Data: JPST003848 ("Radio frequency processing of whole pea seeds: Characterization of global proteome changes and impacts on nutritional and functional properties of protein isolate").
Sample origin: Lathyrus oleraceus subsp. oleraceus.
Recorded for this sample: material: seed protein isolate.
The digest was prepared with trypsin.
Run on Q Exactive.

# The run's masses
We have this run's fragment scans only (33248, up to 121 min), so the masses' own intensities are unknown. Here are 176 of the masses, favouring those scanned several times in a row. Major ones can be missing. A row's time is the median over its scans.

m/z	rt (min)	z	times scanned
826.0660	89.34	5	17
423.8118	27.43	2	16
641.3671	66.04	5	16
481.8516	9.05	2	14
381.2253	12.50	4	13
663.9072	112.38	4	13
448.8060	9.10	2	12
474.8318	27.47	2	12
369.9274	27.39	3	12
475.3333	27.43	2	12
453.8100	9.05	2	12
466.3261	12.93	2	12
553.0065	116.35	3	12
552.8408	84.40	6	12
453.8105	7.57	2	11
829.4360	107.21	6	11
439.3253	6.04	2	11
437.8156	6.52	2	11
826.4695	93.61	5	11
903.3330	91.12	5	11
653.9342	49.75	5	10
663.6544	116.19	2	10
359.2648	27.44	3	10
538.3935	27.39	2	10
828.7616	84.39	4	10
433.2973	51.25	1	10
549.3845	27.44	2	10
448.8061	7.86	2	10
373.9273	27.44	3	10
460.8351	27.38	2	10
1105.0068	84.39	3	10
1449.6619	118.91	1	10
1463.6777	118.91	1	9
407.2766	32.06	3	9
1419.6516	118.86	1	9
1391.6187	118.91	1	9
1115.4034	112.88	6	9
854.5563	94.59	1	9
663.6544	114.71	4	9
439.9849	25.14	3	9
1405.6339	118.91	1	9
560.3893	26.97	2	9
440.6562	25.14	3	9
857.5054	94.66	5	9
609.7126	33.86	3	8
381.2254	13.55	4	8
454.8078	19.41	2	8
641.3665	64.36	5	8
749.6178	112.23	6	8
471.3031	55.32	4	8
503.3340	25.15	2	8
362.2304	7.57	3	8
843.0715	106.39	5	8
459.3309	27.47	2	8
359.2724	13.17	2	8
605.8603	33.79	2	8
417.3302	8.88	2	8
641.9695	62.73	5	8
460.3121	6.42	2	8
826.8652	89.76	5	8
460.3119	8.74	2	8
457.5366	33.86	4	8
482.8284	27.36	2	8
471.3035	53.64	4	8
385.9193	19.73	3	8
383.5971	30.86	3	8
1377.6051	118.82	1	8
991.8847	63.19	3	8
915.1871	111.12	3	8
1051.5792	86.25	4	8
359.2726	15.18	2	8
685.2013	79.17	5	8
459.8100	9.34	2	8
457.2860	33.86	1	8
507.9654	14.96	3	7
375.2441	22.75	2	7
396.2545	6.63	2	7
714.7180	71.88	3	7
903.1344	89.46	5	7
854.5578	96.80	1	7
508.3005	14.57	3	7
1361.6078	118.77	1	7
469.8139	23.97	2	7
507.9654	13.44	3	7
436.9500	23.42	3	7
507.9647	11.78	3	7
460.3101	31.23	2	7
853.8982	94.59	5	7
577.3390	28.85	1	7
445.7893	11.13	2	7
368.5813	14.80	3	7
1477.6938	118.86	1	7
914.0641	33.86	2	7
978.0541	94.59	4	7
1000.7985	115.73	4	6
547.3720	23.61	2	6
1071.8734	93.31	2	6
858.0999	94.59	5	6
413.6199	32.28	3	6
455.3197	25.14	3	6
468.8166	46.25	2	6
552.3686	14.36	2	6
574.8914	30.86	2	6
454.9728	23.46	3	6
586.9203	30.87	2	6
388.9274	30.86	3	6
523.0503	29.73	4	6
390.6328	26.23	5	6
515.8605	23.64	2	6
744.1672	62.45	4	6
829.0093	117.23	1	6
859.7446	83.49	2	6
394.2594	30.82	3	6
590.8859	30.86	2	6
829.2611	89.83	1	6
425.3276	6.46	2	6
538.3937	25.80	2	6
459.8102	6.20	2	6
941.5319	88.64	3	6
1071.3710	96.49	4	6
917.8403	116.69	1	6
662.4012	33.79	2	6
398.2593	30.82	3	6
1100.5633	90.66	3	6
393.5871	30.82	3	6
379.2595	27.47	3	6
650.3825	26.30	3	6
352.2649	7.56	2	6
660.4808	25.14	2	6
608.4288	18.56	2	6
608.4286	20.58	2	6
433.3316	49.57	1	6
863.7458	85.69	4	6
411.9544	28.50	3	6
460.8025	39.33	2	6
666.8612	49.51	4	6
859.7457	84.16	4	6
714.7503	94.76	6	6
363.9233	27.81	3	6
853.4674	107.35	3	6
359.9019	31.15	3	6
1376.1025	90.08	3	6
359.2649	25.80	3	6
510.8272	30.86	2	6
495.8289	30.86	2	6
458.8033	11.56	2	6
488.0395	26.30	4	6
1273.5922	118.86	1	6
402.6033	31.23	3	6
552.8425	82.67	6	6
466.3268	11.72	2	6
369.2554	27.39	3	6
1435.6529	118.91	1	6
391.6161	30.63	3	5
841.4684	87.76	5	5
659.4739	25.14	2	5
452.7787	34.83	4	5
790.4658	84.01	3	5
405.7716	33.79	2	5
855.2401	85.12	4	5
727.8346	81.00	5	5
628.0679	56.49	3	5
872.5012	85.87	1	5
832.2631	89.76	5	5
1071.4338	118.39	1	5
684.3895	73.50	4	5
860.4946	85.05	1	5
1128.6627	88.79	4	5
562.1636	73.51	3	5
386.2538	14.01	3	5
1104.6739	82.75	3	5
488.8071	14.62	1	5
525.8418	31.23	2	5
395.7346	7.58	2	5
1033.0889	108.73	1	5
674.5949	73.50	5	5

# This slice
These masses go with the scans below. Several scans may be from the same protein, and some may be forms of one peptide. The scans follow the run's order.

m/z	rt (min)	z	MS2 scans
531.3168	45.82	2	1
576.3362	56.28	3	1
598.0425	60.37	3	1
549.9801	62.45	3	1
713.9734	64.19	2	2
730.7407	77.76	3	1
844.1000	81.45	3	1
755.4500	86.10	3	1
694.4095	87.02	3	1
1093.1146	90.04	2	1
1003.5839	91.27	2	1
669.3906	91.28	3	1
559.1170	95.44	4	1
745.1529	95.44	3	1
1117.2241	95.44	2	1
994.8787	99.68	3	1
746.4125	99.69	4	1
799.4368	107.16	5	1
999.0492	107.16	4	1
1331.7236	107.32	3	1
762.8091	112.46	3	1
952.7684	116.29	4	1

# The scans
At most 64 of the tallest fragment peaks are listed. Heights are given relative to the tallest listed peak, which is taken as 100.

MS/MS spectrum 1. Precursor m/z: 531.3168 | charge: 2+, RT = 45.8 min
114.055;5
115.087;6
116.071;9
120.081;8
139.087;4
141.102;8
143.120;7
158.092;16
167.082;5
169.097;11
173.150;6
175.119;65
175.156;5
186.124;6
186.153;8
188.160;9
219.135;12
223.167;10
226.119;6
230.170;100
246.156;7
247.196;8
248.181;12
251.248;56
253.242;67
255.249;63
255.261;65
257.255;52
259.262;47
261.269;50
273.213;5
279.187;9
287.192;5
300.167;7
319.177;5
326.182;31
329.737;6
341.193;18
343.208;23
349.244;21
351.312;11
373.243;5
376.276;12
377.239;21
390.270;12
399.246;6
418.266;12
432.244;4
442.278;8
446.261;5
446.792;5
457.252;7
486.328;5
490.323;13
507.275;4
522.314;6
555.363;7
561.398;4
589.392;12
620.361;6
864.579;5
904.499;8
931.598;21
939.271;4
Proposed peptide: no reliable match

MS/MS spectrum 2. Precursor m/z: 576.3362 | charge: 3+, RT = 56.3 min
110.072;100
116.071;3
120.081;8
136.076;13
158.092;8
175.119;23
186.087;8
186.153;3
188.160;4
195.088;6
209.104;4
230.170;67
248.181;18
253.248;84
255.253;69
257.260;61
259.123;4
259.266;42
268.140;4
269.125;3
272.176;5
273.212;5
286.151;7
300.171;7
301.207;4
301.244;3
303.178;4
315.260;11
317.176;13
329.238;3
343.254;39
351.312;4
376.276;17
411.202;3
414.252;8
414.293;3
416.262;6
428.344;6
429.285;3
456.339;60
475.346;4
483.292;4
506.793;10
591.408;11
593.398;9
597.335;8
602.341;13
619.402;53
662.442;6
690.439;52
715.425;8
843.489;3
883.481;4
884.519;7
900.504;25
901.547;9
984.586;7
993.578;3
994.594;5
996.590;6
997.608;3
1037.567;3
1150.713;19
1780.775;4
Proposed peptide: [TMT6plex]-LLYAHGQLWLQR
Certainty: very high
Protein: Signal peptidase complex catalytic subunit SEC11 (KIW84_058301, A0A9D4X3H5)
Ion assignments: 175.119 -> y1 +R, 303.178 -> y2 +Q, 416.262 -> y3 +L, 602.341 -> y4 +W, 715.425 -> y5 +L, 843.489 -> y6 +Q, 900.504 -> y7 +G, 1037.567 -> y8 +H, 343.254 -> b1 +[TMT6plex]-L, 456.339 -> b2 +L, 619.402 -> b3 +Y, 690.439 -> b4 +A, 414.252 -> b5++ +H, 884.519 -> b6 +G, 506.793 -> b7++ +Q, 158.092 -> y1-NH3, 286.151 -> y2-NH3, 883.481 -> y7-NH3, 315.260 -> a1, 428.344 -> a2, 591.408 -> a3, 662.442 -> a4, 186.087 -> int(GQ), 195.088 -> int(HG), 209.104 -> int(AH), 272.176 -> int(LW-CO), 300.171 -> int(LW), 110.072 -> immonium H, 136.076 -> immonium Y, 230.170 -> tag ion

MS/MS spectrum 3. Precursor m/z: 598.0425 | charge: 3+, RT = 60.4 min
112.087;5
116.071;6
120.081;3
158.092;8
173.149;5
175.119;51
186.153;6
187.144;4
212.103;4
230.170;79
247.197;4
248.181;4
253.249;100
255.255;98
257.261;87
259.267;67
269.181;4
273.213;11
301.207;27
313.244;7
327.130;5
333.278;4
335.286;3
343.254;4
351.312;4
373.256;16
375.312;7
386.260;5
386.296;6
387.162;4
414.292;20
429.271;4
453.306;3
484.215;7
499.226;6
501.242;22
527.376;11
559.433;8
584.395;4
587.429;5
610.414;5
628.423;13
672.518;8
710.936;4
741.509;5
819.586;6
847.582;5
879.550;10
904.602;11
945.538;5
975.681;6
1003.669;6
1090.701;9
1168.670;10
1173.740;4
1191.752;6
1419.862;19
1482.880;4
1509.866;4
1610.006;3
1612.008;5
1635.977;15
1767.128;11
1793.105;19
Proposed peptide: [TMT6plex]-K[TMT6plex]LFGVSTLDVVR
Certainty: very high
Protein: malate dehydrogenase (nemdh, O81609)
Ion assignments: 175.119 -> y1 +R, 373.256 -> y3 +VV, 945.538 -> y9, 587.429 -> b1 +[TMT6plex]-K[TMT6plex], 847.582 -> b3 +LF, 904.602 -> b4 +G, 1003.669 -> b5 +V, 1090.701 -> b6 +S, 1191.752 -> b7 +T, 1419.862 -> b9 +LD, 158.092 -> y1-NH3, 1173.740 -> b7-H2O, 559.433 -> a1, 672.518 -> a2, 819.586 -> a3, 975.681 -> a5, 112.087 -> immonium R-NH3, 120.081 -> immonium F, 230.170 -> tag ion

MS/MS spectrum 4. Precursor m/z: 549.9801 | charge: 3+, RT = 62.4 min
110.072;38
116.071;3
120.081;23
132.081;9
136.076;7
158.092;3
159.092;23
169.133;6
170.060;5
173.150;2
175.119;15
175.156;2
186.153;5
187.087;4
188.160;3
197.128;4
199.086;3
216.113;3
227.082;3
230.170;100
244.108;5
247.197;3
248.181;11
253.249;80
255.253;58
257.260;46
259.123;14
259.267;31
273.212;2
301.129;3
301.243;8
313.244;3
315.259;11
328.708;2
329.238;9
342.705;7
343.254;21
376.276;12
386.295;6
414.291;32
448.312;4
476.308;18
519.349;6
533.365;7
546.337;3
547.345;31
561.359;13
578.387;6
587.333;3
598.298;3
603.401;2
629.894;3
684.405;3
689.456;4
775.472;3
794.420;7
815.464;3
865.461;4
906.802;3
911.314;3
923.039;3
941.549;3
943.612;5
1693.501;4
Proposed peptide: [TMT6plex]-VFAHVAPVFFER
Certainty: very high
Protein: Uncharacterized protein (KIW84_014327, A0A9D5GZE2)
Ion assignments: 175.119 -> y1 +R, 598.298 -> y4 +FFE, 794.420 -> y6 +PV, 865.461 -> y7 +A, 329.238 -> b1 +[TMT6plex]-V, 476.308 -> b2 +F, 547.345 -> b3 +A, 684.405 -> b4 +H, 342.705 -> b4++, 158.092 -> y1-NH3, 301.243 -> a1, 448.312 -> a2, 519.349 -> a3, 110.072 -> immonium H, 120.081 -> immonium F, 230.170 -> tag ion

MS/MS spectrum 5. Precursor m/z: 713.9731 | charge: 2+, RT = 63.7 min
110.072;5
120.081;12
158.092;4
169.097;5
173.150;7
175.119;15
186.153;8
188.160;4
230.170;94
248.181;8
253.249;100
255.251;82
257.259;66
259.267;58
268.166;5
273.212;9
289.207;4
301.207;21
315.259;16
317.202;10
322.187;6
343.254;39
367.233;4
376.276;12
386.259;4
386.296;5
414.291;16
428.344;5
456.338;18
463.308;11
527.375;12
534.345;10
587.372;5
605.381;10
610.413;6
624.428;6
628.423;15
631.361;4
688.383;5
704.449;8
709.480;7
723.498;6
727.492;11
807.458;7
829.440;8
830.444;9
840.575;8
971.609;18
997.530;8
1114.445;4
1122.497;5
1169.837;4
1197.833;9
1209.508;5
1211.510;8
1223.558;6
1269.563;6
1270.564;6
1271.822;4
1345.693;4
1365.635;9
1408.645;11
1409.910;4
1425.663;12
Proposed peptide: [TMT6plex]-LLPAVVAASK[TMT6plex]
Certainty: very high
Protein: Phosphatase PP2A regulatory subunit A/Splicing factor 3B subunit 1-like HEAT repeat domain-containing protein (KIW84_066139, A0A9D4WGY5)
Ion assignments: 376.276 -> y1 +K[TMT6plex], 463.308 -> y2 +S, 534.345 -> y3 +A, 605.381 -> y4 +A, 704.449 -> y5 +V, 971.609 -> y8 +PAV, 343.254 -> b1 +[TMT6plex]-L, 456.338 -> b2 +L, 624.428 -> b4 +PA, 723.498 -> b5 +V, 587.372 -> y4-H2O, 315.259 -> a1, 428.344 -> a2, 230.170 -> tag ion

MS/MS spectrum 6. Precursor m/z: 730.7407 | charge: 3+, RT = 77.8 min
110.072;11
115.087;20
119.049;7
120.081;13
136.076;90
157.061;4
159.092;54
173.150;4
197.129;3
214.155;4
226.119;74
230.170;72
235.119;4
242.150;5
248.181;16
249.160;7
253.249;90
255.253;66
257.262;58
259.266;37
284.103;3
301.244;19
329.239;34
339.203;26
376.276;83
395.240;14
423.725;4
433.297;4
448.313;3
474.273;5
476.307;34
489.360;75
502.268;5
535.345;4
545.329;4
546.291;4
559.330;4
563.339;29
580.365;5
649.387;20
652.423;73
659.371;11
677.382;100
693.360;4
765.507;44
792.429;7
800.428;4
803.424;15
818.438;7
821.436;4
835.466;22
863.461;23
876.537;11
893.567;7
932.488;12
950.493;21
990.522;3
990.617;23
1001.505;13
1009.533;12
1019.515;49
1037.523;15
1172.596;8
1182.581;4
Proposed peptide: [TMT6plex]-VFSNWSSYPQLYIK[TMT6plex]
Certainty: very high
Protein: Monothiol glutaredoxin-S17 (KIW84_072936, A0A9D4VMA8)
Ion assignments: 376.276 -> y1 +K[TMT6plex], 489.360 -> y2 +I, 652.423 -> y3 +Y, 765.507 -> y4 +L, 893.567 -> y5 +Q, 990.617 -> y6 +P, 329.239 -> b1 +[TMT6plex]-V, 476.307 -> b2 +F, 563.339 -> b3 +S, 677.382 -> b4 +N, 863.461 -> b5 +W, 950.493 -> b6 +S, 1037.523 -> b7 +S, 876.537 -> y5-NH3, 545.329 -> b3-H2O, 659.371 -> b4-H2O, 932.488 -> b6-H2O, 1019.515 -> b7-H2O, 1182.581 -> b8-H2O, 301.244 -> a1, 448.313 -> a2, 535.345 -> a3, 649.387 -> a4, 835.466 -> a5, 1009.533 -> a7, 214.155 -> int(QL-CO), 226.119 -> int(PQ), 242.150 -> int(QL), 339.203 -> int(PQL), 502.268 -> int(YPQL), 120.081 -> immonium F, 136.076 -> immonium Y, 159.092 -> immonium W, 230.170 -> tag ion

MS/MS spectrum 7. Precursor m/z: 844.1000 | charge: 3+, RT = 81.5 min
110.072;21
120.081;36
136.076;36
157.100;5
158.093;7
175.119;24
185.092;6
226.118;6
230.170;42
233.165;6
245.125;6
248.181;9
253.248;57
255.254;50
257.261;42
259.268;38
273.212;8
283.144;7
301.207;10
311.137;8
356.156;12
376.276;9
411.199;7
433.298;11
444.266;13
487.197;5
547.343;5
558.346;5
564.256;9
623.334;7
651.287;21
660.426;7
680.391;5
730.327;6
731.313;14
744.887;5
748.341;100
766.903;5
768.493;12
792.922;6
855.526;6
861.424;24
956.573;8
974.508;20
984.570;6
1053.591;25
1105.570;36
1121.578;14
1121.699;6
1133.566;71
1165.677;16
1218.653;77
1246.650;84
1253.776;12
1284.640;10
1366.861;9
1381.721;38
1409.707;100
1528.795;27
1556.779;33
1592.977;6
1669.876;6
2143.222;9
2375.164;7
Proposed peptide: [+229.1629]-VDRPVSTC[+45.9877]IYFLLPSGNMSR
Certainty: high
Protein: DUF985 domain-containing protein (KIW84_040664, A0A9D4X603)
Ion assignments: 175.119 -> y1 +R, 564.256 -> y5, 651.287 -> y6 +S, 748.341 -> y7 +P, 861.424 -> y8 +L, 974.508 -> y9 +L, 1121.578 -> y10 +F, 1284.640 -> y11 +Y, 444.266 -> b2 +[+229.1629]-VD, 984.570 -> b7, 1133.566 -> b8 +C[+45.9877], 1246.650 -> b9 +I, 1409.707 -> b10 +Y, 1556.779 -> b11 +F, 1669.876 -> b12 +L, 158.093 -> y1-NH3, 245.125 -> y2-NH3, 730.327 -> y7-H2O, 731.313 -> y7-NH3, 680.391 -> b4-NH3, 956.573 -> a7, 1105.570 -> a8, 1218.653 -> a9, 1381.721 -> a10, 1528.795 -> a11, 185.092 -> int(PS), 283.144 -> int(YF-CO), 311.137 -> int(YF), 356.156 -> int(PSGN), 487.197 -> int(PSGNM), 120.081 -> immonium F, 136.076 -> immonium Y, 230.170 -> tag ion

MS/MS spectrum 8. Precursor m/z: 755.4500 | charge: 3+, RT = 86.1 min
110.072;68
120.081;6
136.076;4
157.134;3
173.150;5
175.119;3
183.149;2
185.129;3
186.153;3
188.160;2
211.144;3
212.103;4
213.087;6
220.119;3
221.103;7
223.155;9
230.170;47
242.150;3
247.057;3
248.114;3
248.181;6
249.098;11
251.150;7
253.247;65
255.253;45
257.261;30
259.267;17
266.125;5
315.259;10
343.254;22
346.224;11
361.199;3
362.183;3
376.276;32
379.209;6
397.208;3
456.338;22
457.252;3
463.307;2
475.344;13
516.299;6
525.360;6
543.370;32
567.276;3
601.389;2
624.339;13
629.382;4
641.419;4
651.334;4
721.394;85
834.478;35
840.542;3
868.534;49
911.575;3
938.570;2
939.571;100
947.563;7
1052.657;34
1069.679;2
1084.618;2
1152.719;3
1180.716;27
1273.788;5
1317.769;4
Proposed peptide: [+229.1629]-ILSPDLAIQHILPC[+45.9877]VK[+229.1629]
Certainty: high
Protein: Phosphatase PP2A regulatory subunit A/Splicing factor 3B subunit 1-like HEAT repeat domain-containing protein (KIW84_066139, A0A9D4WGY5)
Ion assignments: 376.276 -> y1 +K[+229.1629], 475.344 -> y2 +V, 624.339 -> y3 +C[+45.9877], 721.394 -> y4 +P, 361.199 -> y4++, 834.478 -> y5 +L, 947.563 -> y6 +I, 1084.618 -> y7 +H, 343.254 -> b1 +[+229.1629]-I, 456.338 -> b2 +L, 543.370 -> b3 +S, 868.534 -> b6 +PDL, 939.571 -> b7 +A, 1052.657 -> b8 +I, 1180.716 -> b9 +Q, 1317.769 -> b10 +H, 525.360 -> b3-H2O, 315.259 -> a1, 840.542 -> a6, 911.575 -> a7, 1152.719 -> a9, 157.134 -> int(LA-CO), 183.149 -> int(LP-CO), 185.129 -> int(LA), 211.144 -> int(LP), 213.087 -> int(PD), 223.155 -> int(HI-CO), 242.150 -> int(IQ), 247.057 -> int(PC[+45.9877]), 251.150 -> int(HI), 266.125 -> int(QH), 379.209 -> int(IQH), 397.208 -> int(PDLA), 110.072 -> immonium H, 230.170 -> tag ion

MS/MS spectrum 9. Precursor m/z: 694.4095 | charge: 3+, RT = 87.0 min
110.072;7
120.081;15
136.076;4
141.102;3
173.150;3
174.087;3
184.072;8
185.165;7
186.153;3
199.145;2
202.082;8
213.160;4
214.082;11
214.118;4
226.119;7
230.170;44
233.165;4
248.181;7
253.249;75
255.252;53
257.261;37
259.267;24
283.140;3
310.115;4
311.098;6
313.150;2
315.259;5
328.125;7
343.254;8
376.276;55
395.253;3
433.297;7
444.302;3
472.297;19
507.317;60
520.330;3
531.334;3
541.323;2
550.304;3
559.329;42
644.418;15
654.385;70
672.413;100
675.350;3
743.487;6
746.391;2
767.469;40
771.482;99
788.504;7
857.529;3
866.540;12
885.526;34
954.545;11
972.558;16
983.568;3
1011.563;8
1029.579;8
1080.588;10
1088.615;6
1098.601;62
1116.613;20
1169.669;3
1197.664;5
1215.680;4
Proposed peptide: [TMT6plex]-LESLVNSGSVVLFMK[TMT6plex]
Certainty: very high
Protein: Monothiol glutaredoxin-S17 (KIW84_072936, A0A9D4VMA8)
Ion assignments: 376.276 -> y1 +K[TMT6plex], 507.317 -> y2 +M, 654.385 -> y3 +F, 767.469 -> y4 +L, 866.540 -> y5 +V, 343.254 -> b1 +[TMT6plex]-L, 472.297 -> b2 +E, 559.329 -> b3 +S, 672.413 -> b4 +L, 771.482 -> b5 +V, 885.526 -> b6 +N, 972.558 -> b7 +S, 1029.579 -> b8 +G, 1116.613 -> b9 +S, 1215.680 -> b10 +V, 541.323 -> b3-H2O, 954.545 -> b7-H2O, 1011.563 -> b8-H2O, 1098.601 -> b9-H2O, 1197.664 -> b10-H2O, 315.259 -> a1, 444.302 -> a2, 531.334 -> a3, 644.418 -> a4, 743.487 -> a5, 857.529 -> a6, 1088.615 -> a9, 174.087 -> int(NS-CO), 184.072 -> int(NS-H2O), 185.165 -> int(LV-CO), 199.145 -> int(VV), 202.082 -> int(NS), 213.160 -> int(LV), 214.118 -> int(VN), 120.081 -> immonium F, 230.170 -> tag ion

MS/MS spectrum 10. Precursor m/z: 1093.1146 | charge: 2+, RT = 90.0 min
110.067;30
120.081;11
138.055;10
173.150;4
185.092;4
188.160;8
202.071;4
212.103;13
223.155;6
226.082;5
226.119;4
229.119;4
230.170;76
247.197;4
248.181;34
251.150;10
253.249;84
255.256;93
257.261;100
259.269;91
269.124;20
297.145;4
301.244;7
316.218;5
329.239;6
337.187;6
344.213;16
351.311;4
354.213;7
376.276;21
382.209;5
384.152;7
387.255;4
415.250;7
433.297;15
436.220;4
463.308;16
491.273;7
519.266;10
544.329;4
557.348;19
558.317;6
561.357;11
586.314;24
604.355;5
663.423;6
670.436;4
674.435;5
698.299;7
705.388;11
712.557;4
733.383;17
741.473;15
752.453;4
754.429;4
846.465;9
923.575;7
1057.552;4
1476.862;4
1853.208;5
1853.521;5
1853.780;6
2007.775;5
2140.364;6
Proposed peptide: [TMT6plex]-NAGNFLTLSDFLSLSK[TMT6plex]
Certainty: high
Protein: glycerophosphodiester phosphodiesterase (KIW84_020282, A0A9D5B2C6)
Ion assignments: 376.276 -> y1 +K[TMT6plex], 463.308 -> y2 +S, 663.423 -> y4 +SL, 923.575 -> y6 +FL, 344.213 -> b1 +[TMT6plex]-N, 415.250 -> b2 +A, 586.314 -> b4 +GN, 733.383 -> b5 +F, 846.465 -> b6 +L, 316.218 -> a1, 387.255 -> a2, 558.317 -> a4, 705.388 -> a5, 120.081 -> immonium F, 230.170 -> tag ion

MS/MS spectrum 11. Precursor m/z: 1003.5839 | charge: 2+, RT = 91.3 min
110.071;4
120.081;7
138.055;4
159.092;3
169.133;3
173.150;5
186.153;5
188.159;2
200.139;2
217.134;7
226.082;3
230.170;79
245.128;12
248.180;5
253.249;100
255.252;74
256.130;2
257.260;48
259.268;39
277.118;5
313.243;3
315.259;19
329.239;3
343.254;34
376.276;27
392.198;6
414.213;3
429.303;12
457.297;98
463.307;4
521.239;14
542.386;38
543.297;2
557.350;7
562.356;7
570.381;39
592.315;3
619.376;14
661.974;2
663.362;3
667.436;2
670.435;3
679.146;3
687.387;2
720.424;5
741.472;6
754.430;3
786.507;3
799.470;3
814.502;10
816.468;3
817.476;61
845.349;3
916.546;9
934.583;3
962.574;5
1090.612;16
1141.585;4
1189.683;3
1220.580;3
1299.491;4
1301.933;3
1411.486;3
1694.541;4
Proposed peptide: [TMT6plex]-LNLPFFEVPTGWK[TMT6plex]
Certainty: very high
Protein: Phosphoglucomutase, chloroplastic (PGMP, Q9SM59)
Ion assignments: 376.276 -> y1 +K[TMT6plex], 562.356 -> y2 +W, 619.376 -> y3 +G, 720.424 -> y4 +T, 817.476 -> y5 +P, 916.546 -> y6 +V, 343.254 -> b1 +[TMT6plex]-L, 457.297 -> b2 +N, 570.381 -> b3 +L, 667.436 -> b4 +P, 814.502 -> b5 +F, 1090.612 -> b7 +FE, 1189.683 -> b8 +V, 799.470 -> y5-H2O, 315.259 -> a1, 429.303 -> a2, 542.386 -> a3, 786.507 -> a5, 217.134 -> int(PF-CO), 245.128 -> int(PF), 256.130 -> int(PTG), 277.118 -> int(FE), 392.198 -> int(PFF), 521.239 -> int(PFFE), 120.081 -> immonium F, 159.092 -> immonium W, 230.170 -> tag ion

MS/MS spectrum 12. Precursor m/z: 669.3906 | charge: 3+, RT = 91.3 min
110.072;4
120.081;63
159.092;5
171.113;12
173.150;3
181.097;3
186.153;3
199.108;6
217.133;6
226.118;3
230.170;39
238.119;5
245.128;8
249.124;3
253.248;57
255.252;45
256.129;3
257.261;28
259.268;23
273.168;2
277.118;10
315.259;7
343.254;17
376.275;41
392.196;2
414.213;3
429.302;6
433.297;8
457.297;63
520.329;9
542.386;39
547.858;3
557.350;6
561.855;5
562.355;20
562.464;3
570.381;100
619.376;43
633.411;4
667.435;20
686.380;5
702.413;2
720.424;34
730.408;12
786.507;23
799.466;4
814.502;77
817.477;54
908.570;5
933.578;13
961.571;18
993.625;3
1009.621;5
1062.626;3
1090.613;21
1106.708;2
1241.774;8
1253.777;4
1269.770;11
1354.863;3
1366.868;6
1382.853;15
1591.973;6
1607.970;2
Same neutral mass as scan 11, at another charge and at about the same time. Shared peaks include that scan's b4, b5, b7, y1, y2, y3, y4 and y5.
Proposed peptide: [TMT6plex]-LNLPFFEVPTGWK[TMT6plex]
Certainty: very high
Protein: Phosphoglucomutase, chloroplastic (PGMP, Q9SM59)
Ion assignments: 376.275 -> y1 +K[TMT6plex], 562.355 -> y2 +W, 619.376 -> y3 +G, 720.424 -> y4 +T, 817.477 -> y5 +P, 343.254 -> b1 +[TMT6plex]-L, 457.297 -> b2 +N, 570.381 -> b3 +L, 667.435 -> b4 +P, 814.502 -> b5 +F, 961.571 -> b6 +F, 1090.613 -> b7 +E, 273.168 -> y2-NH3++, 702.413 -> y4-H2O, 799.466 -> y5-H2O, 315.259 -> a1, 429.302 -> a2, 542.386 -> a3, 786.507 -> a5, 933.578 -> a6, 171.113 -> int(PT-CO), 181.097 -> int(PT-H2O), 199.108 -> int(PT), 217.133 -> int(PF-CO), 238.119 -> int(PTG-H2O), 245.128 -> int(PF), 249.124 -> int(FE-CO), 256.129 -> int(PTG), 277.118 -> int(FE), 392.196 -> int(PFF), 120.081 -> immonium F, 159.092 -> immonium W, 230.170 -> tag ion

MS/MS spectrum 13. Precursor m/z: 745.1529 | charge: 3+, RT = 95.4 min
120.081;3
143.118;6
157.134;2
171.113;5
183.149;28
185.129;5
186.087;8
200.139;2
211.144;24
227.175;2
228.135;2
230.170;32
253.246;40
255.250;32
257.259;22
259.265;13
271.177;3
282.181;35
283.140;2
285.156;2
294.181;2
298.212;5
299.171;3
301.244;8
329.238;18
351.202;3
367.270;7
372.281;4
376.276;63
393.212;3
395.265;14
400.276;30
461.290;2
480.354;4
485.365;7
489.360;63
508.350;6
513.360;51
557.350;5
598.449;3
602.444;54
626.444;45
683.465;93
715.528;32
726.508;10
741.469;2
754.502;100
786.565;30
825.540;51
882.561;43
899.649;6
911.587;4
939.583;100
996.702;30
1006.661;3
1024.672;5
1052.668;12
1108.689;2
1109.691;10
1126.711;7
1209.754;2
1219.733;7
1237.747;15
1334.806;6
Proposed peptide: [TMT6plex]-VALLGAAGGIGQPLALLIK[TMT6plex]
Certainty: very high
Protein: malate dehydrogenase (nemdh, O81609)
Ion assignments: 376.276 -> y1 +K[TMT6plex], 489.360 -> y2 +I, 602.444 -> y3 +L, 715.528 -> y4 +L, 786.565 -> y5 +A, 899.649 -> y6 +L, 996.702 -> y7 +P, 329.238 -> b1 +[TMT6plex]-V, 400.276 -> b2 +A, 513.360 -> b3 +L, 626.444 -> b4 +L, 683.465 -> b5 +G, 754.502 -> b6 +A, 825.540 -> b7 +A, 882.561 -> b8 +G, 939.583 -> b9 +G, 1052.668 -> b10 +I, 1109.691 -> b11 +G, 1237.747 -> b12 +Q, 1334.806 -> b13 +P, 1219.733 -> b12-H2O, 301.244 -> a1, 372.281 -> a2, 485.365 -> a3, 598.449 -> a4, 726.508 -> a6, 911.587 -> a9, 1024.672 -> a10, 1209.754 -> a12, 143.118 -> int(LG-CO), 157.134 -> int(AL-CO), 171.113 -> int(LG), 183.149 -> int(PL-CO), 185.129 -> int(AL), 186.087 -> int(GQ), 211.144 -> int(PL), 227.175 -> int(LL), 228.135 -> int(GGI), 282.181 -> int(PLA), 283.140 -> int(GQP), 285.156 -> int(GGIG), 298.212 -> int(ALL), 299.171 -> int(IGQ), 395.265 -> int(PLAL), 508.350 -> int(PLALL), 230.170 -> tag ion

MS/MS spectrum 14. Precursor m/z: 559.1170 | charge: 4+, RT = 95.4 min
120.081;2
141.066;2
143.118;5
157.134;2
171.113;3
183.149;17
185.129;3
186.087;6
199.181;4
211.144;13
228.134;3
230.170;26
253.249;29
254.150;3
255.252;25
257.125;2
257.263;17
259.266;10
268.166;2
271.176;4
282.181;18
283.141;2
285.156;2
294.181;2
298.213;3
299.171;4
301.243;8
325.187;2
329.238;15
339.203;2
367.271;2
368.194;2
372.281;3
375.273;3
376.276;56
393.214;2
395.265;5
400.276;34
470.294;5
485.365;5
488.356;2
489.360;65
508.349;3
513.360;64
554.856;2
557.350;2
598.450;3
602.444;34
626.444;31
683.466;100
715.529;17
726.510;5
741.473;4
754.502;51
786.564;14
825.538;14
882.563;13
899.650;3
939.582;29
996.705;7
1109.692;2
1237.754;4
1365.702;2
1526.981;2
Same neutral mass as scan 13, at another charge and at about the same time. Recurring here: that scan's b12, y1, y2, y3, y4, y5, y6 and y7.
Proposed peptide: [TMT6plex]-VALLGAAGGIGQPLALLIK[TMT6plex]
Certainty: very high
Protein: malate dehydrogenase (nemdh, O81609)
Ion assignments: 376.276 -> y1 +K[TMT6plex], 489.360 -> y2 +I, 602.444 -> y3 +L, 715.529 -> y4 +L, 786.564 -> y5 +A, 899.650 -> y6 +L, 996.705 -> y7 +P, 329.238 -> b1 +[TMT6plex]-V, 400.276 -> b2 +A, 513.360 -> b3 +L, 626.444 -> b4 +L, 683.466 -> b5 +G, 754.502 -> b6 +A, 825.538 -> b7 +A, 882.563 -> b8 +G, 939.582 -> b9 +G, 1109.692 -> b11 +IG, 1237.754 -> b12 +Q, 301.243 -> a1, 372.281 -> a2, 485.365 -> a3, 598.450 -> a4, 726.510 -> a6, 554.856 -> parent-NH3++++, 143.118 -> int(LG-CO), 157.134 -> int(AL-CO), 171.113 -> int(LG), 183.149 -> int(PL-CO), 185.129 -> int(AL), 186.087 -> int(GQ), 211.144 -> int(PL), 228.134 -> int(GGI), 257.125 -> int(GAAG), 282.181 -> int(PLA), 283.141 -> int(GQP), 285.156 -> int(GGIG), 298.213 -> int(ALL), 299.171 -> int(IGQ), 339.203 -> int(QPL), 395.265 -> int(PLAL), 508.349 -> int(PLALL), 230.170 -> tag ion

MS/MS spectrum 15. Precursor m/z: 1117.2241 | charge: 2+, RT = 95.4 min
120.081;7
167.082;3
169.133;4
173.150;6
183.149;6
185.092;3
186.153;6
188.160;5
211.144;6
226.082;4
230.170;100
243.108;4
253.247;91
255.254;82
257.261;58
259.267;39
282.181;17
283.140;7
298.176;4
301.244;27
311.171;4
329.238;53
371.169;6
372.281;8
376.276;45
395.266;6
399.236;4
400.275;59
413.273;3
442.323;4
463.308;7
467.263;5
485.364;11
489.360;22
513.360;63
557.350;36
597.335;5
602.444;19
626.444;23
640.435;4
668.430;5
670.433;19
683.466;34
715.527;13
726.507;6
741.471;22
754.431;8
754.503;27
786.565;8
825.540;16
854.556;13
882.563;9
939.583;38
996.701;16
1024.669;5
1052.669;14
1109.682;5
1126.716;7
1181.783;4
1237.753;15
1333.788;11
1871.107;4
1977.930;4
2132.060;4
The same neutral mass as scan 13, at another charge and at about the same time. The peaks in common include scan 13's b11, b12, y1, y2, y3, y4, y5 and y7.
Proposed peptide: [TMT6plex]-VALLGAAGGIGQPLALLIK[TMT6plex]
Certainty: very high
Protein: malate dehydrogenase (nemdh, O81609)
Ion assignments: 376.276 -> y1 +K[TMT6plex], 489.360 -> y2 +I, 602.444 -> y3 +L, 715.527 -> y4 +L, 786.565 -> y5 +A, 996.701 -> y7 +PL, 1181.783 -> y9 +GQ, 329.238 -> b1 +[TMT6plex]-V, 400.275 -> b2 +A, 513.360 -> b3 +L, 626.444 -> b4 +L, 683.466 -> b5 +G, 754.503 -> b6 +A, 825.540 -> b7 +A, 882.563 -> b8 +G, 939.583 -> b9 +G, 1052.669 -> b10 +I, 1109.682 -> b11 +G, 1237.753 -> b12 +Q, 301.244 -> a1, 372.281 -> a2, 485.364 -> a3, 726.507 -> a6, 1024.669 -> a10, 183.149 -> int(PL-CO), 211.144 -> int(PL), 282.181 -> int(PLA), 283.140 -> int(GQP), 395.266 -> int(PLAL), 230.170 -> tag ion

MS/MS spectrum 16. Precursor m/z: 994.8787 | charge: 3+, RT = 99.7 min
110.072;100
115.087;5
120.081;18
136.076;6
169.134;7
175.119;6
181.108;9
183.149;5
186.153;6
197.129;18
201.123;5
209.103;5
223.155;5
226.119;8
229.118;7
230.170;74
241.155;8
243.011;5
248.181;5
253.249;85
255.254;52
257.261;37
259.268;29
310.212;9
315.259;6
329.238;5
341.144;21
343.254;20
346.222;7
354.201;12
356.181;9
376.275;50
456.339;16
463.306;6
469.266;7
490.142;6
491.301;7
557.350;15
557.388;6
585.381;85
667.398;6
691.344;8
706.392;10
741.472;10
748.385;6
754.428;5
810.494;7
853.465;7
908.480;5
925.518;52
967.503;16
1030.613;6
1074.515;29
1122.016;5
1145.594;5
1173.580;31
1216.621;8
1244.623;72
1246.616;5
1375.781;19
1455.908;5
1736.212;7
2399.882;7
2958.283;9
Proposed peptide: [+229.1629]-LLEPQDC[+45.9877]VAHILPVIVNFSQDK[+229.1629]
Certainty: high
Protein: Phosphatase PP2A regulatory subunit A/Splicing factor 3B subunit 1-like HEAT repeat domain-containing protein (KIW84_066139, A0A9D4WGY5)
Ion assignments: 376.275 -> y1 +K[+229.1629], 491.301 -> y2 +D, 706.392 -> y4 +SQ, 853.465 -> y5 +F, 967.503 -> y6 +N, 1375.781 -> y10, 343.254 -> b1 +[+229.1629]-L, 456.339 -> b2 +L, 585.381 -> b3 +E, 810.494 -> b5 +PQ, 925.518 -> b6 +D, 1074.515 -> b7 +C[+45.9877], 1173.580 -> b8 +V, 1244.623 -> b9 +A, 691.344 -> b10++ +H, 315.259 -> a1, 557.388 -> a3, 1145.594 -> a8, 1216.621 -> a9, 169.134 -> int(PV-CO), 181.108 -> int(AH-CO), 197.129 -> int(PV), 209.103 -> int(AH), 226.119 -> int(PQ), 310.212 -> int(LPV), 341.144 -> int(PQD), 490.142 -> int(PQDC[+45.9877]), 110.072 -> immonium H, 120.081 -> immonium F, 230.170 -> tag ion

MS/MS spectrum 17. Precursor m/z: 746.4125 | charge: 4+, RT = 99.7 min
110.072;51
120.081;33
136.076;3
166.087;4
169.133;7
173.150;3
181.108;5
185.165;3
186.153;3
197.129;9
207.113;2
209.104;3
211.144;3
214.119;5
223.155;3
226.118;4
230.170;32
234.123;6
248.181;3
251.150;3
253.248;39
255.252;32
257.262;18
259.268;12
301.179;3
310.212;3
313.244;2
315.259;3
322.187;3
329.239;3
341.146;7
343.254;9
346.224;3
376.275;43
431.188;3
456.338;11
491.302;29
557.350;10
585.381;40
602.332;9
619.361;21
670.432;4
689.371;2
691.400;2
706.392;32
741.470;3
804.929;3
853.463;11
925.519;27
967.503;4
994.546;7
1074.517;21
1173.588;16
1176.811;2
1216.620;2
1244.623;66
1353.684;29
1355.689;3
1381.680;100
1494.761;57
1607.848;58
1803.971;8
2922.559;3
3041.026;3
The same neutral mass as scan 16, at another charge and at about the same time. Shared peaks include that scan's b7, b8, b9, y1, y2, y4, y5 and y6.
Proposed peptide: [+229.1629]-LLEPQDC[+45.9877]VAHILPVIVNFSQDK[+229.1629]
Certainty: high
Protein: Phosphatase PP2A regulatory subunit A/Splicing factor 3B subunit 1-like HEAT repeat domain-containing protein (KIW84_066139, A0A9D4WGY5)
Ion assignments: 376.275 -> y1 +K[+229.1629], 491.302 -> y2 +D, 619.361 -> y3 +Q, 706.392 -> y4 +S, 853.463 -> y5 +F, 967.503 -> y6 +N, 343.254 -> b1 +[+229.1629]-L, 456.338 -> b2 +L, 585.381 -> b3 +E, 925.519 -> b6 +PQD, 1074.517 -> b7 +C[+45.9877], 1173.588 -> b8 +V, 1244.623 -> b9 +A, 1381.680 -> b10 +H, 1494.761 -> b11 +I, 1607.848 -> b12 +L, 1803.971 -> b14 +PV, 602.332 -> y3-NH3, 301.179 -> y3-H2O++, 689.371 -> y4-NH3, 315.259 -> a1, 1216.620 -> a9, 1353.684 -> a10, 169.133 -> int(PV-CO), 181.108 -> int(AH-CO), 197.129 -> int(PV), 209.104 -> int(AH), 211.144 -> int(LP), 214.119 -> int(VN), 223.155 -> int(HI-CO), 226.118 -> int(PQ), 251.150 -> int(HI), 310.212 -> int(LPV), 322.187 -> int(AHI), 341.146 -> int(PQD), 110.072 -> immonium H, 120.081 -> immonium F, 230.170 -> tag ion

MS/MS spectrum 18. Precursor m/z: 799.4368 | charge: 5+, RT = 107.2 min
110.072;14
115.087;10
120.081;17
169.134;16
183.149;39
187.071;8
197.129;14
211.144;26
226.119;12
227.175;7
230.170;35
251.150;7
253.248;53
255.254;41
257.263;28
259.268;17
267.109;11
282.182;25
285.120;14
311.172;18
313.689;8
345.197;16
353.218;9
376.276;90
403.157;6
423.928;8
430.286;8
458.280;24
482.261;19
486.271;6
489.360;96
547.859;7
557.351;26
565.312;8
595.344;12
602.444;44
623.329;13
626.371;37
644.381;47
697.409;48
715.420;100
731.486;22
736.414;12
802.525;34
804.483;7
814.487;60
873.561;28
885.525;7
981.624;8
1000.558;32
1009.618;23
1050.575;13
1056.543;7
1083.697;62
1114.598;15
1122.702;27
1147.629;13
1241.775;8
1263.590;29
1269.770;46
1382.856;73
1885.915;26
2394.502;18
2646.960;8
Proposed peptide: [+229.1629]-DLVSAVADNC[+45.9877]PGAFIHIISNPVNSTVPIAAEILK[+229.1629]
Certainty: high
Protein: malate dehydrogenase (nemdh, O81609)
Ion assignments: 376.276 -> y1 +K[+229.1629], 489.360 -> y2 +L, 602.444 -> y3 +I, 731.486 -> y4 +E, 802.525 -> y5 +A, 873.561 -> y6 +A, 1083.697 -> y8 +PI, 345.197 -> b1 +[+229.1629]-D, 458.280 -> b2 +L, 557.351 -> b3 +V, 644.381 -> b4 +S, 715.420 -> b5 +A, 814.487 -> b6 +V, 885.525 -> b7 +A, 1000.558 -> b8 +D, 1114.598 -> b9 +N, 1263.590 -> b10 +C[+45.9877], 1885.915 -> b16, 1056.543 -> b18++ +II, 626.371 -> b4-H2O, 697.409 -> b5-H2O, 430.286 -> a2, 169.134 -> int(PV-CO), 183.149 -> int(PI-CO), 187.071 -> int(AD), 197.129 -> int(PV), 211.144 -> int(PI), 226.119 -> int(PGA), 227.175 -> int(II), 251.150 -> int(IH), 282.182 -> int(PIA), 311.172 -> int(NPV), 353.218 -> int(PIAA), 482.261 -> int(PIAAE), 486.271 -> int(PGAFI), 595.344 -> int(PIAAEI), 623.329 -> int(PGAFIH), 110.072 -> immonium H, 120.081 -> immonium F, 230.170 -> tag ion

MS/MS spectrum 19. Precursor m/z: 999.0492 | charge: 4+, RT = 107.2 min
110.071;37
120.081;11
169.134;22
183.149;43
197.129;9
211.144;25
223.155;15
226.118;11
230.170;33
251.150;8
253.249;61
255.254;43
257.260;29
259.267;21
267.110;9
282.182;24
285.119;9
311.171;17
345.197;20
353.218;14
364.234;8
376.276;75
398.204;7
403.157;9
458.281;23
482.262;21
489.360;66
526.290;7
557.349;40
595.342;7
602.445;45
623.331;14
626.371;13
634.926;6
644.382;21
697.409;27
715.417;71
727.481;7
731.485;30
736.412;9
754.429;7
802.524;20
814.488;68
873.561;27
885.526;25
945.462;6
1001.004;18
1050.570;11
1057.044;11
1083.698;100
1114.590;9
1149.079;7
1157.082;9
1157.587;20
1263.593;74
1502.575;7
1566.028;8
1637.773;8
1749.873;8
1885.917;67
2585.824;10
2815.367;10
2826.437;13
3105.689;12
The same neutral mass as scan 18, in a different charge state and at about the same time. The peaks in common include that scan's b16, y1, y2, y3, y4, y5, y6 and y8.
Proposed peptide: [+229.1629]-DLVSAVADNC[+45.9877]PGAFIHIISNPVNSTVPIAAEILK[+229.1629]
Certainty: high
Protein: malate dehydrogenase (nemdh, O81609)
Ion assignments: 376.276 -> y1 +K[+229.1629], 489.360 -> y2 +L, 602.445 -> y3 +I, 731.485 -> y4 +E, 802.524 -> y5 +A, 873.561 -> y6 +A, 1083.698 -> y8 +PI, 345.197 -> b1 +[+229.1629]-D, 458.281 -> b2 +L, 557.349 -> b3 +V, 644.382 -> b4 +S, 715.417 -> b5 +A, 814.488 -> b6 +V, 885.526 -> b7 +A, 1114.590 -> b9 +DN, 1263.593 -> b10 +C[+45.9877], 1885.917 -> b16, 1157.082 -> b20++, 626.371 -> b4-H2O, 697.409 -> b5-H2O, 169.134 -> int(PV-CO), 183.149 -> int(PI-CO), 197.129 -> int(PV), 211.144 -> int(PI), 223.155 -> int(IH-CO), 226.118 -> int(PGA), 251.150 -> int(IH), 282.182 -> int(PIA), 311.171 -> int(NPV), 353.218 -> int(PIAA), 364.234 -> int(IHI), 398.204 -> int(SNPV), 482.262 -> int(PIAAE), 595.342 -> int(PIAAEI), 623.331 -> int(PGAFIH), 110.071 -> immonium H, 120.081 -> immonium F, 230.170 -> tag ion, 1157.587 -> b20++ M+1

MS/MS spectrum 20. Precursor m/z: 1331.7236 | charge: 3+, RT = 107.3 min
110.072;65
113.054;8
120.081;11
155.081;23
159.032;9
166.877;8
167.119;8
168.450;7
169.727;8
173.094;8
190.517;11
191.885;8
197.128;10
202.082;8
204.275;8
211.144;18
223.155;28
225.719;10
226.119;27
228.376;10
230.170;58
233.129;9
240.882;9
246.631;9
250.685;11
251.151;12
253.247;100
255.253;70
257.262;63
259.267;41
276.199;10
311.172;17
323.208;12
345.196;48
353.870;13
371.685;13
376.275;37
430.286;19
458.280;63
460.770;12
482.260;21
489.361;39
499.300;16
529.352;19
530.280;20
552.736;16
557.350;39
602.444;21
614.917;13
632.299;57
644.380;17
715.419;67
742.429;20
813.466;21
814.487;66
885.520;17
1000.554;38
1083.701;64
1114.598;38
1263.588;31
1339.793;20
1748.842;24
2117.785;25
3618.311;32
The same neutral mass as scan 18, in a different charge state and at about the same time. Shared peaks include that scan's b7, b8, b9, b10, y1, y2, y3 and y8.
Proposed peptide: [+229.1629]-DLVSAVADNC[+45.9877]PGAFIHIISNPVNSTVPIAAEILK[+229.1629]
Certainty: high
Protein: malate dehydrogenase (nemdh, O81609)
Ion assignments: 376.275 -> y1 +K[+229.1629], 489.361 -> y2 +L, 602.444 -> y3 +I, 1083.701 -> y8, 345.196 -> b1 +[+229.1629]-D, 458.280 -> b2 +L, 557.350 -> b3 +V, 644.380 -> b4 +S, 715.419 -> b5 +A, 814.487 -> b6 +V, 885.520 -> b7 +A, 1000.554 -> b8 +D, 1114.598 -> b9 +N, 1263.588 -> b10 +C[+45.9877], 1748.842 -> b15, 430.286 -> a2, 529.352 -> a3, 155.081 -> int(PG), 197.128 -> int(PV), 202.082 -> int(SN), 211.144 -> int(PI), 223.155 -> int(IH-CO), 226.119 -> int(PGA), 251.151 -> int(IH), 311.172 -> int(NPV), 482.260 -> int(PIAAE), 110.072 -> immonium H, 120.081 -> immonium F, 230.170 -> tag ion

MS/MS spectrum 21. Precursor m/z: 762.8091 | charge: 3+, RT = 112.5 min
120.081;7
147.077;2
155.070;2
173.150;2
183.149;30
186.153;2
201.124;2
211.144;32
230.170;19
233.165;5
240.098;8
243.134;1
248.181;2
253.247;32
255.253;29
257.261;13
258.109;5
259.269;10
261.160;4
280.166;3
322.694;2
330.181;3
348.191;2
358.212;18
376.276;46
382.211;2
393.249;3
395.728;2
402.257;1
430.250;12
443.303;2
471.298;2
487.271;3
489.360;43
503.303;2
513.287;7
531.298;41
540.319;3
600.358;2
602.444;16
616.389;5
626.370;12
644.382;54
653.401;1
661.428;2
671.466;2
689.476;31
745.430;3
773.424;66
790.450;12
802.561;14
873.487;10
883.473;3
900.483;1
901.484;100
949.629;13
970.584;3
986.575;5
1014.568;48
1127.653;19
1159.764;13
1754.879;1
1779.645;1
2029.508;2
Proposed peptide: [TMT6plex]-EATIEQLLPIFLSLLK[TMT6plex]
Certainty: very high
Protein: Phosphatase PP2A regulatory subunit A/Splicing factor 3B subunit 1-like HEAT repeat domain-containing protein (KIW84_066139, A0A9D4WGY5)
Ion assignments: 376.276 -> y1 +K[TMT6plex], 489.360 -> y2 +L, 602.444 -> y3 +L, 689.476 -> y4 +S, 802.561 -> y5 +L, 949.629 -> y6 +F, 1159.764 -> y8 +PI, 430.250 -> b2 +[TMT6plex]-EA, 531.298 -> b3 +T, 644.382 -> b4 +I, 773.424 -> b5 +E, 901.484 -> b6 +Q, 1014.568 -> b7 +L, 1127.653 -> b8 +L, 671.466 -> y4-H2O, 513.287 -> b3-H2O, 626.370 -> b4-H2O, 883.473 -> b6-H2O, 402.257 -> a2, 503.303 -> a3, 616.389 -> a4, 745.430 -> a5, 873.487 -> a6, 986.575 -> a7, 183.149 -> int(LP-CO), 201.124 -> int(LS), 211.144 -> int(LP), 233.165 -> int(IF-CO), 240.098 -> int(EQ-H2O), 243.134 -> int(IE), 258.109 -> int(EQ), 261.160 -> int(IF), 330.181 -> int(FLS-H2O), 348.191 -> int(FLS), 358.212 -> int(PIF), 471.298 -> int(LPIF), 120.081 -> immonium F, 230.170 -> tag ion

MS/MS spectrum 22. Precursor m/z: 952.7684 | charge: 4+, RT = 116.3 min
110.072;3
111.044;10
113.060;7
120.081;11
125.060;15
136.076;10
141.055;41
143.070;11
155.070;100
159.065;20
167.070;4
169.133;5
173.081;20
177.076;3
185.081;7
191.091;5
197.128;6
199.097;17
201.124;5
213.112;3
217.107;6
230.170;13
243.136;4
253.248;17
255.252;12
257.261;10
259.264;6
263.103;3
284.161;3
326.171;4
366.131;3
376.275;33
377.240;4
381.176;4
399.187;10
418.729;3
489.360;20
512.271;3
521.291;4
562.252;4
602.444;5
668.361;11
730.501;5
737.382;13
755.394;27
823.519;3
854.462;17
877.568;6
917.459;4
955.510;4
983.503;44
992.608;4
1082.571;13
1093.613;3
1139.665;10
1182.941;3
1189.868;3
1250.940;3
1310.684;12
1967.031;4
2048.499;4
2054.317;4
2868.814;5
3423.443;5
Proposed peptide: [TMT6plex]-FGSFSVEVIDPVSDYLELLETVFDFQLIK[TMT6plex]
Certainty: very high
Protein: Phosphoglucomutase, chloroplastic (PGMP, Q9SM59)
Ion assignments: 376.275 -> y1 +K[TMT6plex], 489.360 -> y2 +I, 602.444 -> y3 +L, 730.501 -> y4 +Q, 877.568 -> y5 +F, 992.608 -> y6 +D, 1139.665 -> y7 +F, 377.240 -> b1 +[TMT6plex]-F, 521.291 -> b3 +GS, 668.361 -> b4 +F, 755.394 -> b5 +S, 854.462 -> b6 +V, 983.503 -> b7 +E, 1082.571 -> b8 +V, 1310.684 -> b10 +ID, 737.382 -> b5-H2O, 955.510 -> a7, 284.161 -> int(PVS), 326.171 -> int(IDP), 366.131 -> int(SDY), 399.187 -> int(DPVS), 562.252 -> int(PVSDY), 120.081 -> immonium F, 136.076 -> immonium Y, 230.170 -> tag ion

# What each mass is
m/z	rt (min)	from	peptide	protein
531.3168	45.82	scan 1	unlabelled	-
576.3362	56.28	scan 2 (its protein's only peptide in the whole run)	[TMT6plex]-LLYAHGQLWLQR	Signal peptidase complex catalytic subunit SEC11 (A0A9D4X3H5) (rests on one peptide)
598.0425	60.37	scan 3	[TMT6plex]-K[TMT6plex]LFGVSTLDVVR	nemdh
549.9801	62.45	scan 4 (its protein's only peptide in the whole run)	[TMT6plex]-VFAHVAPVFFER	Uncharacterized protein (A0A9D5GZE2) (rests on one peptide)
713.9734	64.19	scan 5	[TMT6plex]-LLPAVVAASK[TMT6plex]	Phosphatase PP2A regulatory subunit A/Splicing factor 3B subunit 1-like HEAT repeat domain-containing protein (A0A9D4WGY5)
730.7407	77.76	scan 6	[TMT6plex]-VFSNWSSYPQLYIK[TMT6plex]	Monothiol glutaredoxin-S17 (A0A9D4VMA8)
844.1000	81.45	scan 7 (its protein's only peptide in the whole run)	[+229.1629]-VDRPVSTC[+45.9877]IYFLLPSGNMSR	DUF985 domain-containing protein (A0A9D4X603) (rests on one peptide)
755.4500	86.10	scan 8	[+229.1629]-ILSPDLAIQHILPC[+45.9877]VK[+229.1629]	Phosphatase PP2A regulatory subunit A/Splicing factor 3B subunit 1-like HEAT repeat domain-containing protein (A0A9D4WGY5)
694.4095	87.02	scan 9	[TMT6plex]-LESLVNSGSVVLFMK[TMT6plex]	Monothiol glutaredoxin-S17 (A0A9D4VMA8)
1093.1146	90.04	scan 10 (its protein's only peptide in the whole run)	[TMT6plex]-NAGNFLTLSDFLSLSK[TMT6plex]	glycerophosphodiester phosphodiesterase (A0A9D5B2C6) (rests on one peptide)
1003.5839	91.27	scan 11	[TMT6plex]-LNLPFFEVPTGWK[TMT6plex]	PGMP
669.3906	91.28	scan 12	[TMT6plex]-LNLPFFEVPTGWK[TMT6plex]	PGMP
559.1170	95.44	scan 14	[TMT6plex]-VALLGAAGGIGQPLALLIK[TMT6plex]	nemdh
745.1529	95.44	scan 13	[TMT6plex]-VALLGAAGGIGQPLALLIK[TMT6plex]	nemdh
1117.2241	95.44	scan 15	[TMT6plex]-VALLGAAGGIGQPLALLIK[TMT6plex]	nemdh
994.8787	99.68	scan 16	[+229.1629]-LLEPQDC[+45.9877]VAHILPVIVNFSQDK[+229.1629]	Phosphatase PP2A regulatory subunit A/Splicing factor 3B subunit 1-like HEAT repeat domain-containing protein (A0A9D4WGY5)
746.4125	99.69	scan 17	[+229.1629]-LLEPQDC[+45.9877]VAHILPVIVNFSQDK[+229.1629]	Phosphatase PP2A regulatory subunit A/Splicing factor 3B subunit 1-like HEAT repeat domain-containing protein (A0A9D4WGY5)
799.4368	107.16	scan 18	[+229.1629]-DLVSAVADNC[+45.9877]PGAFIHIISNPVNSTVPIAAEILK[+229.1629]	nemdh
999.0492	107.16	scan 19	[+229.1629]-DLVSAVADNC[+45.9877]PGAFIHIISNPVNSTVPIAAEILK[+229.1629]	nemdh
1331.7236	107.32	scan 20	[+229.1629]-DLVSAVADNC[+45.9877]PGAFIHIISNPVNSTVPIAAEILK[+229.1629]	nemdh
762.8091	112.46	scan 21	[TMT6plex]-EATIEQLLPIFLSLLK[TMT6plex]	Phosphatase PP2A regulatory subunit A/Splicing factor 3B subunit 1-like HEAT repeat domain-containing protein (A0A9D4WGY5)
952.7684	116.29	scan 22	[TMT6plex]-FGSFSVEVIDPVSDYLELLETVFDFQLIK[TMT6plex]	PGMP

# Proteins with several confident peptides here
- Scans 3, 13, 14, 15, 18, 19 and 20: 3 peptides of malate dehydrogenase (nemdh, O81609). These scans cover residues 82-100, 178-211 and 220-231 of its 398 residues.
- Scans 5, 8, 16, 17 and 21: 4 peptides of Phosphatase PP2A regulatory subunit A/Splicing factor 3B subunit 1-like HEAT repeat domain-containing protein (KIW84_066139, A0A9D4WGY5). These scans cover residues 232-253, 310-325, 353-368 and 515-524 of its 587 residues.
- Scans 6 and 9: 2 peptides of Monothiol glutaredoxin-S17 (KIW84_072936, A0A9D4VMA8). These scans cover residues 289-303 and 345-358 of its 490 residues.
- Scans 11, 12 and 22: 2 peptides of Phosphoglucomutase, chloroplastic (PGMP, Q9SM59). These scans cover residues 242-270 and 408-420 of its 626 residues.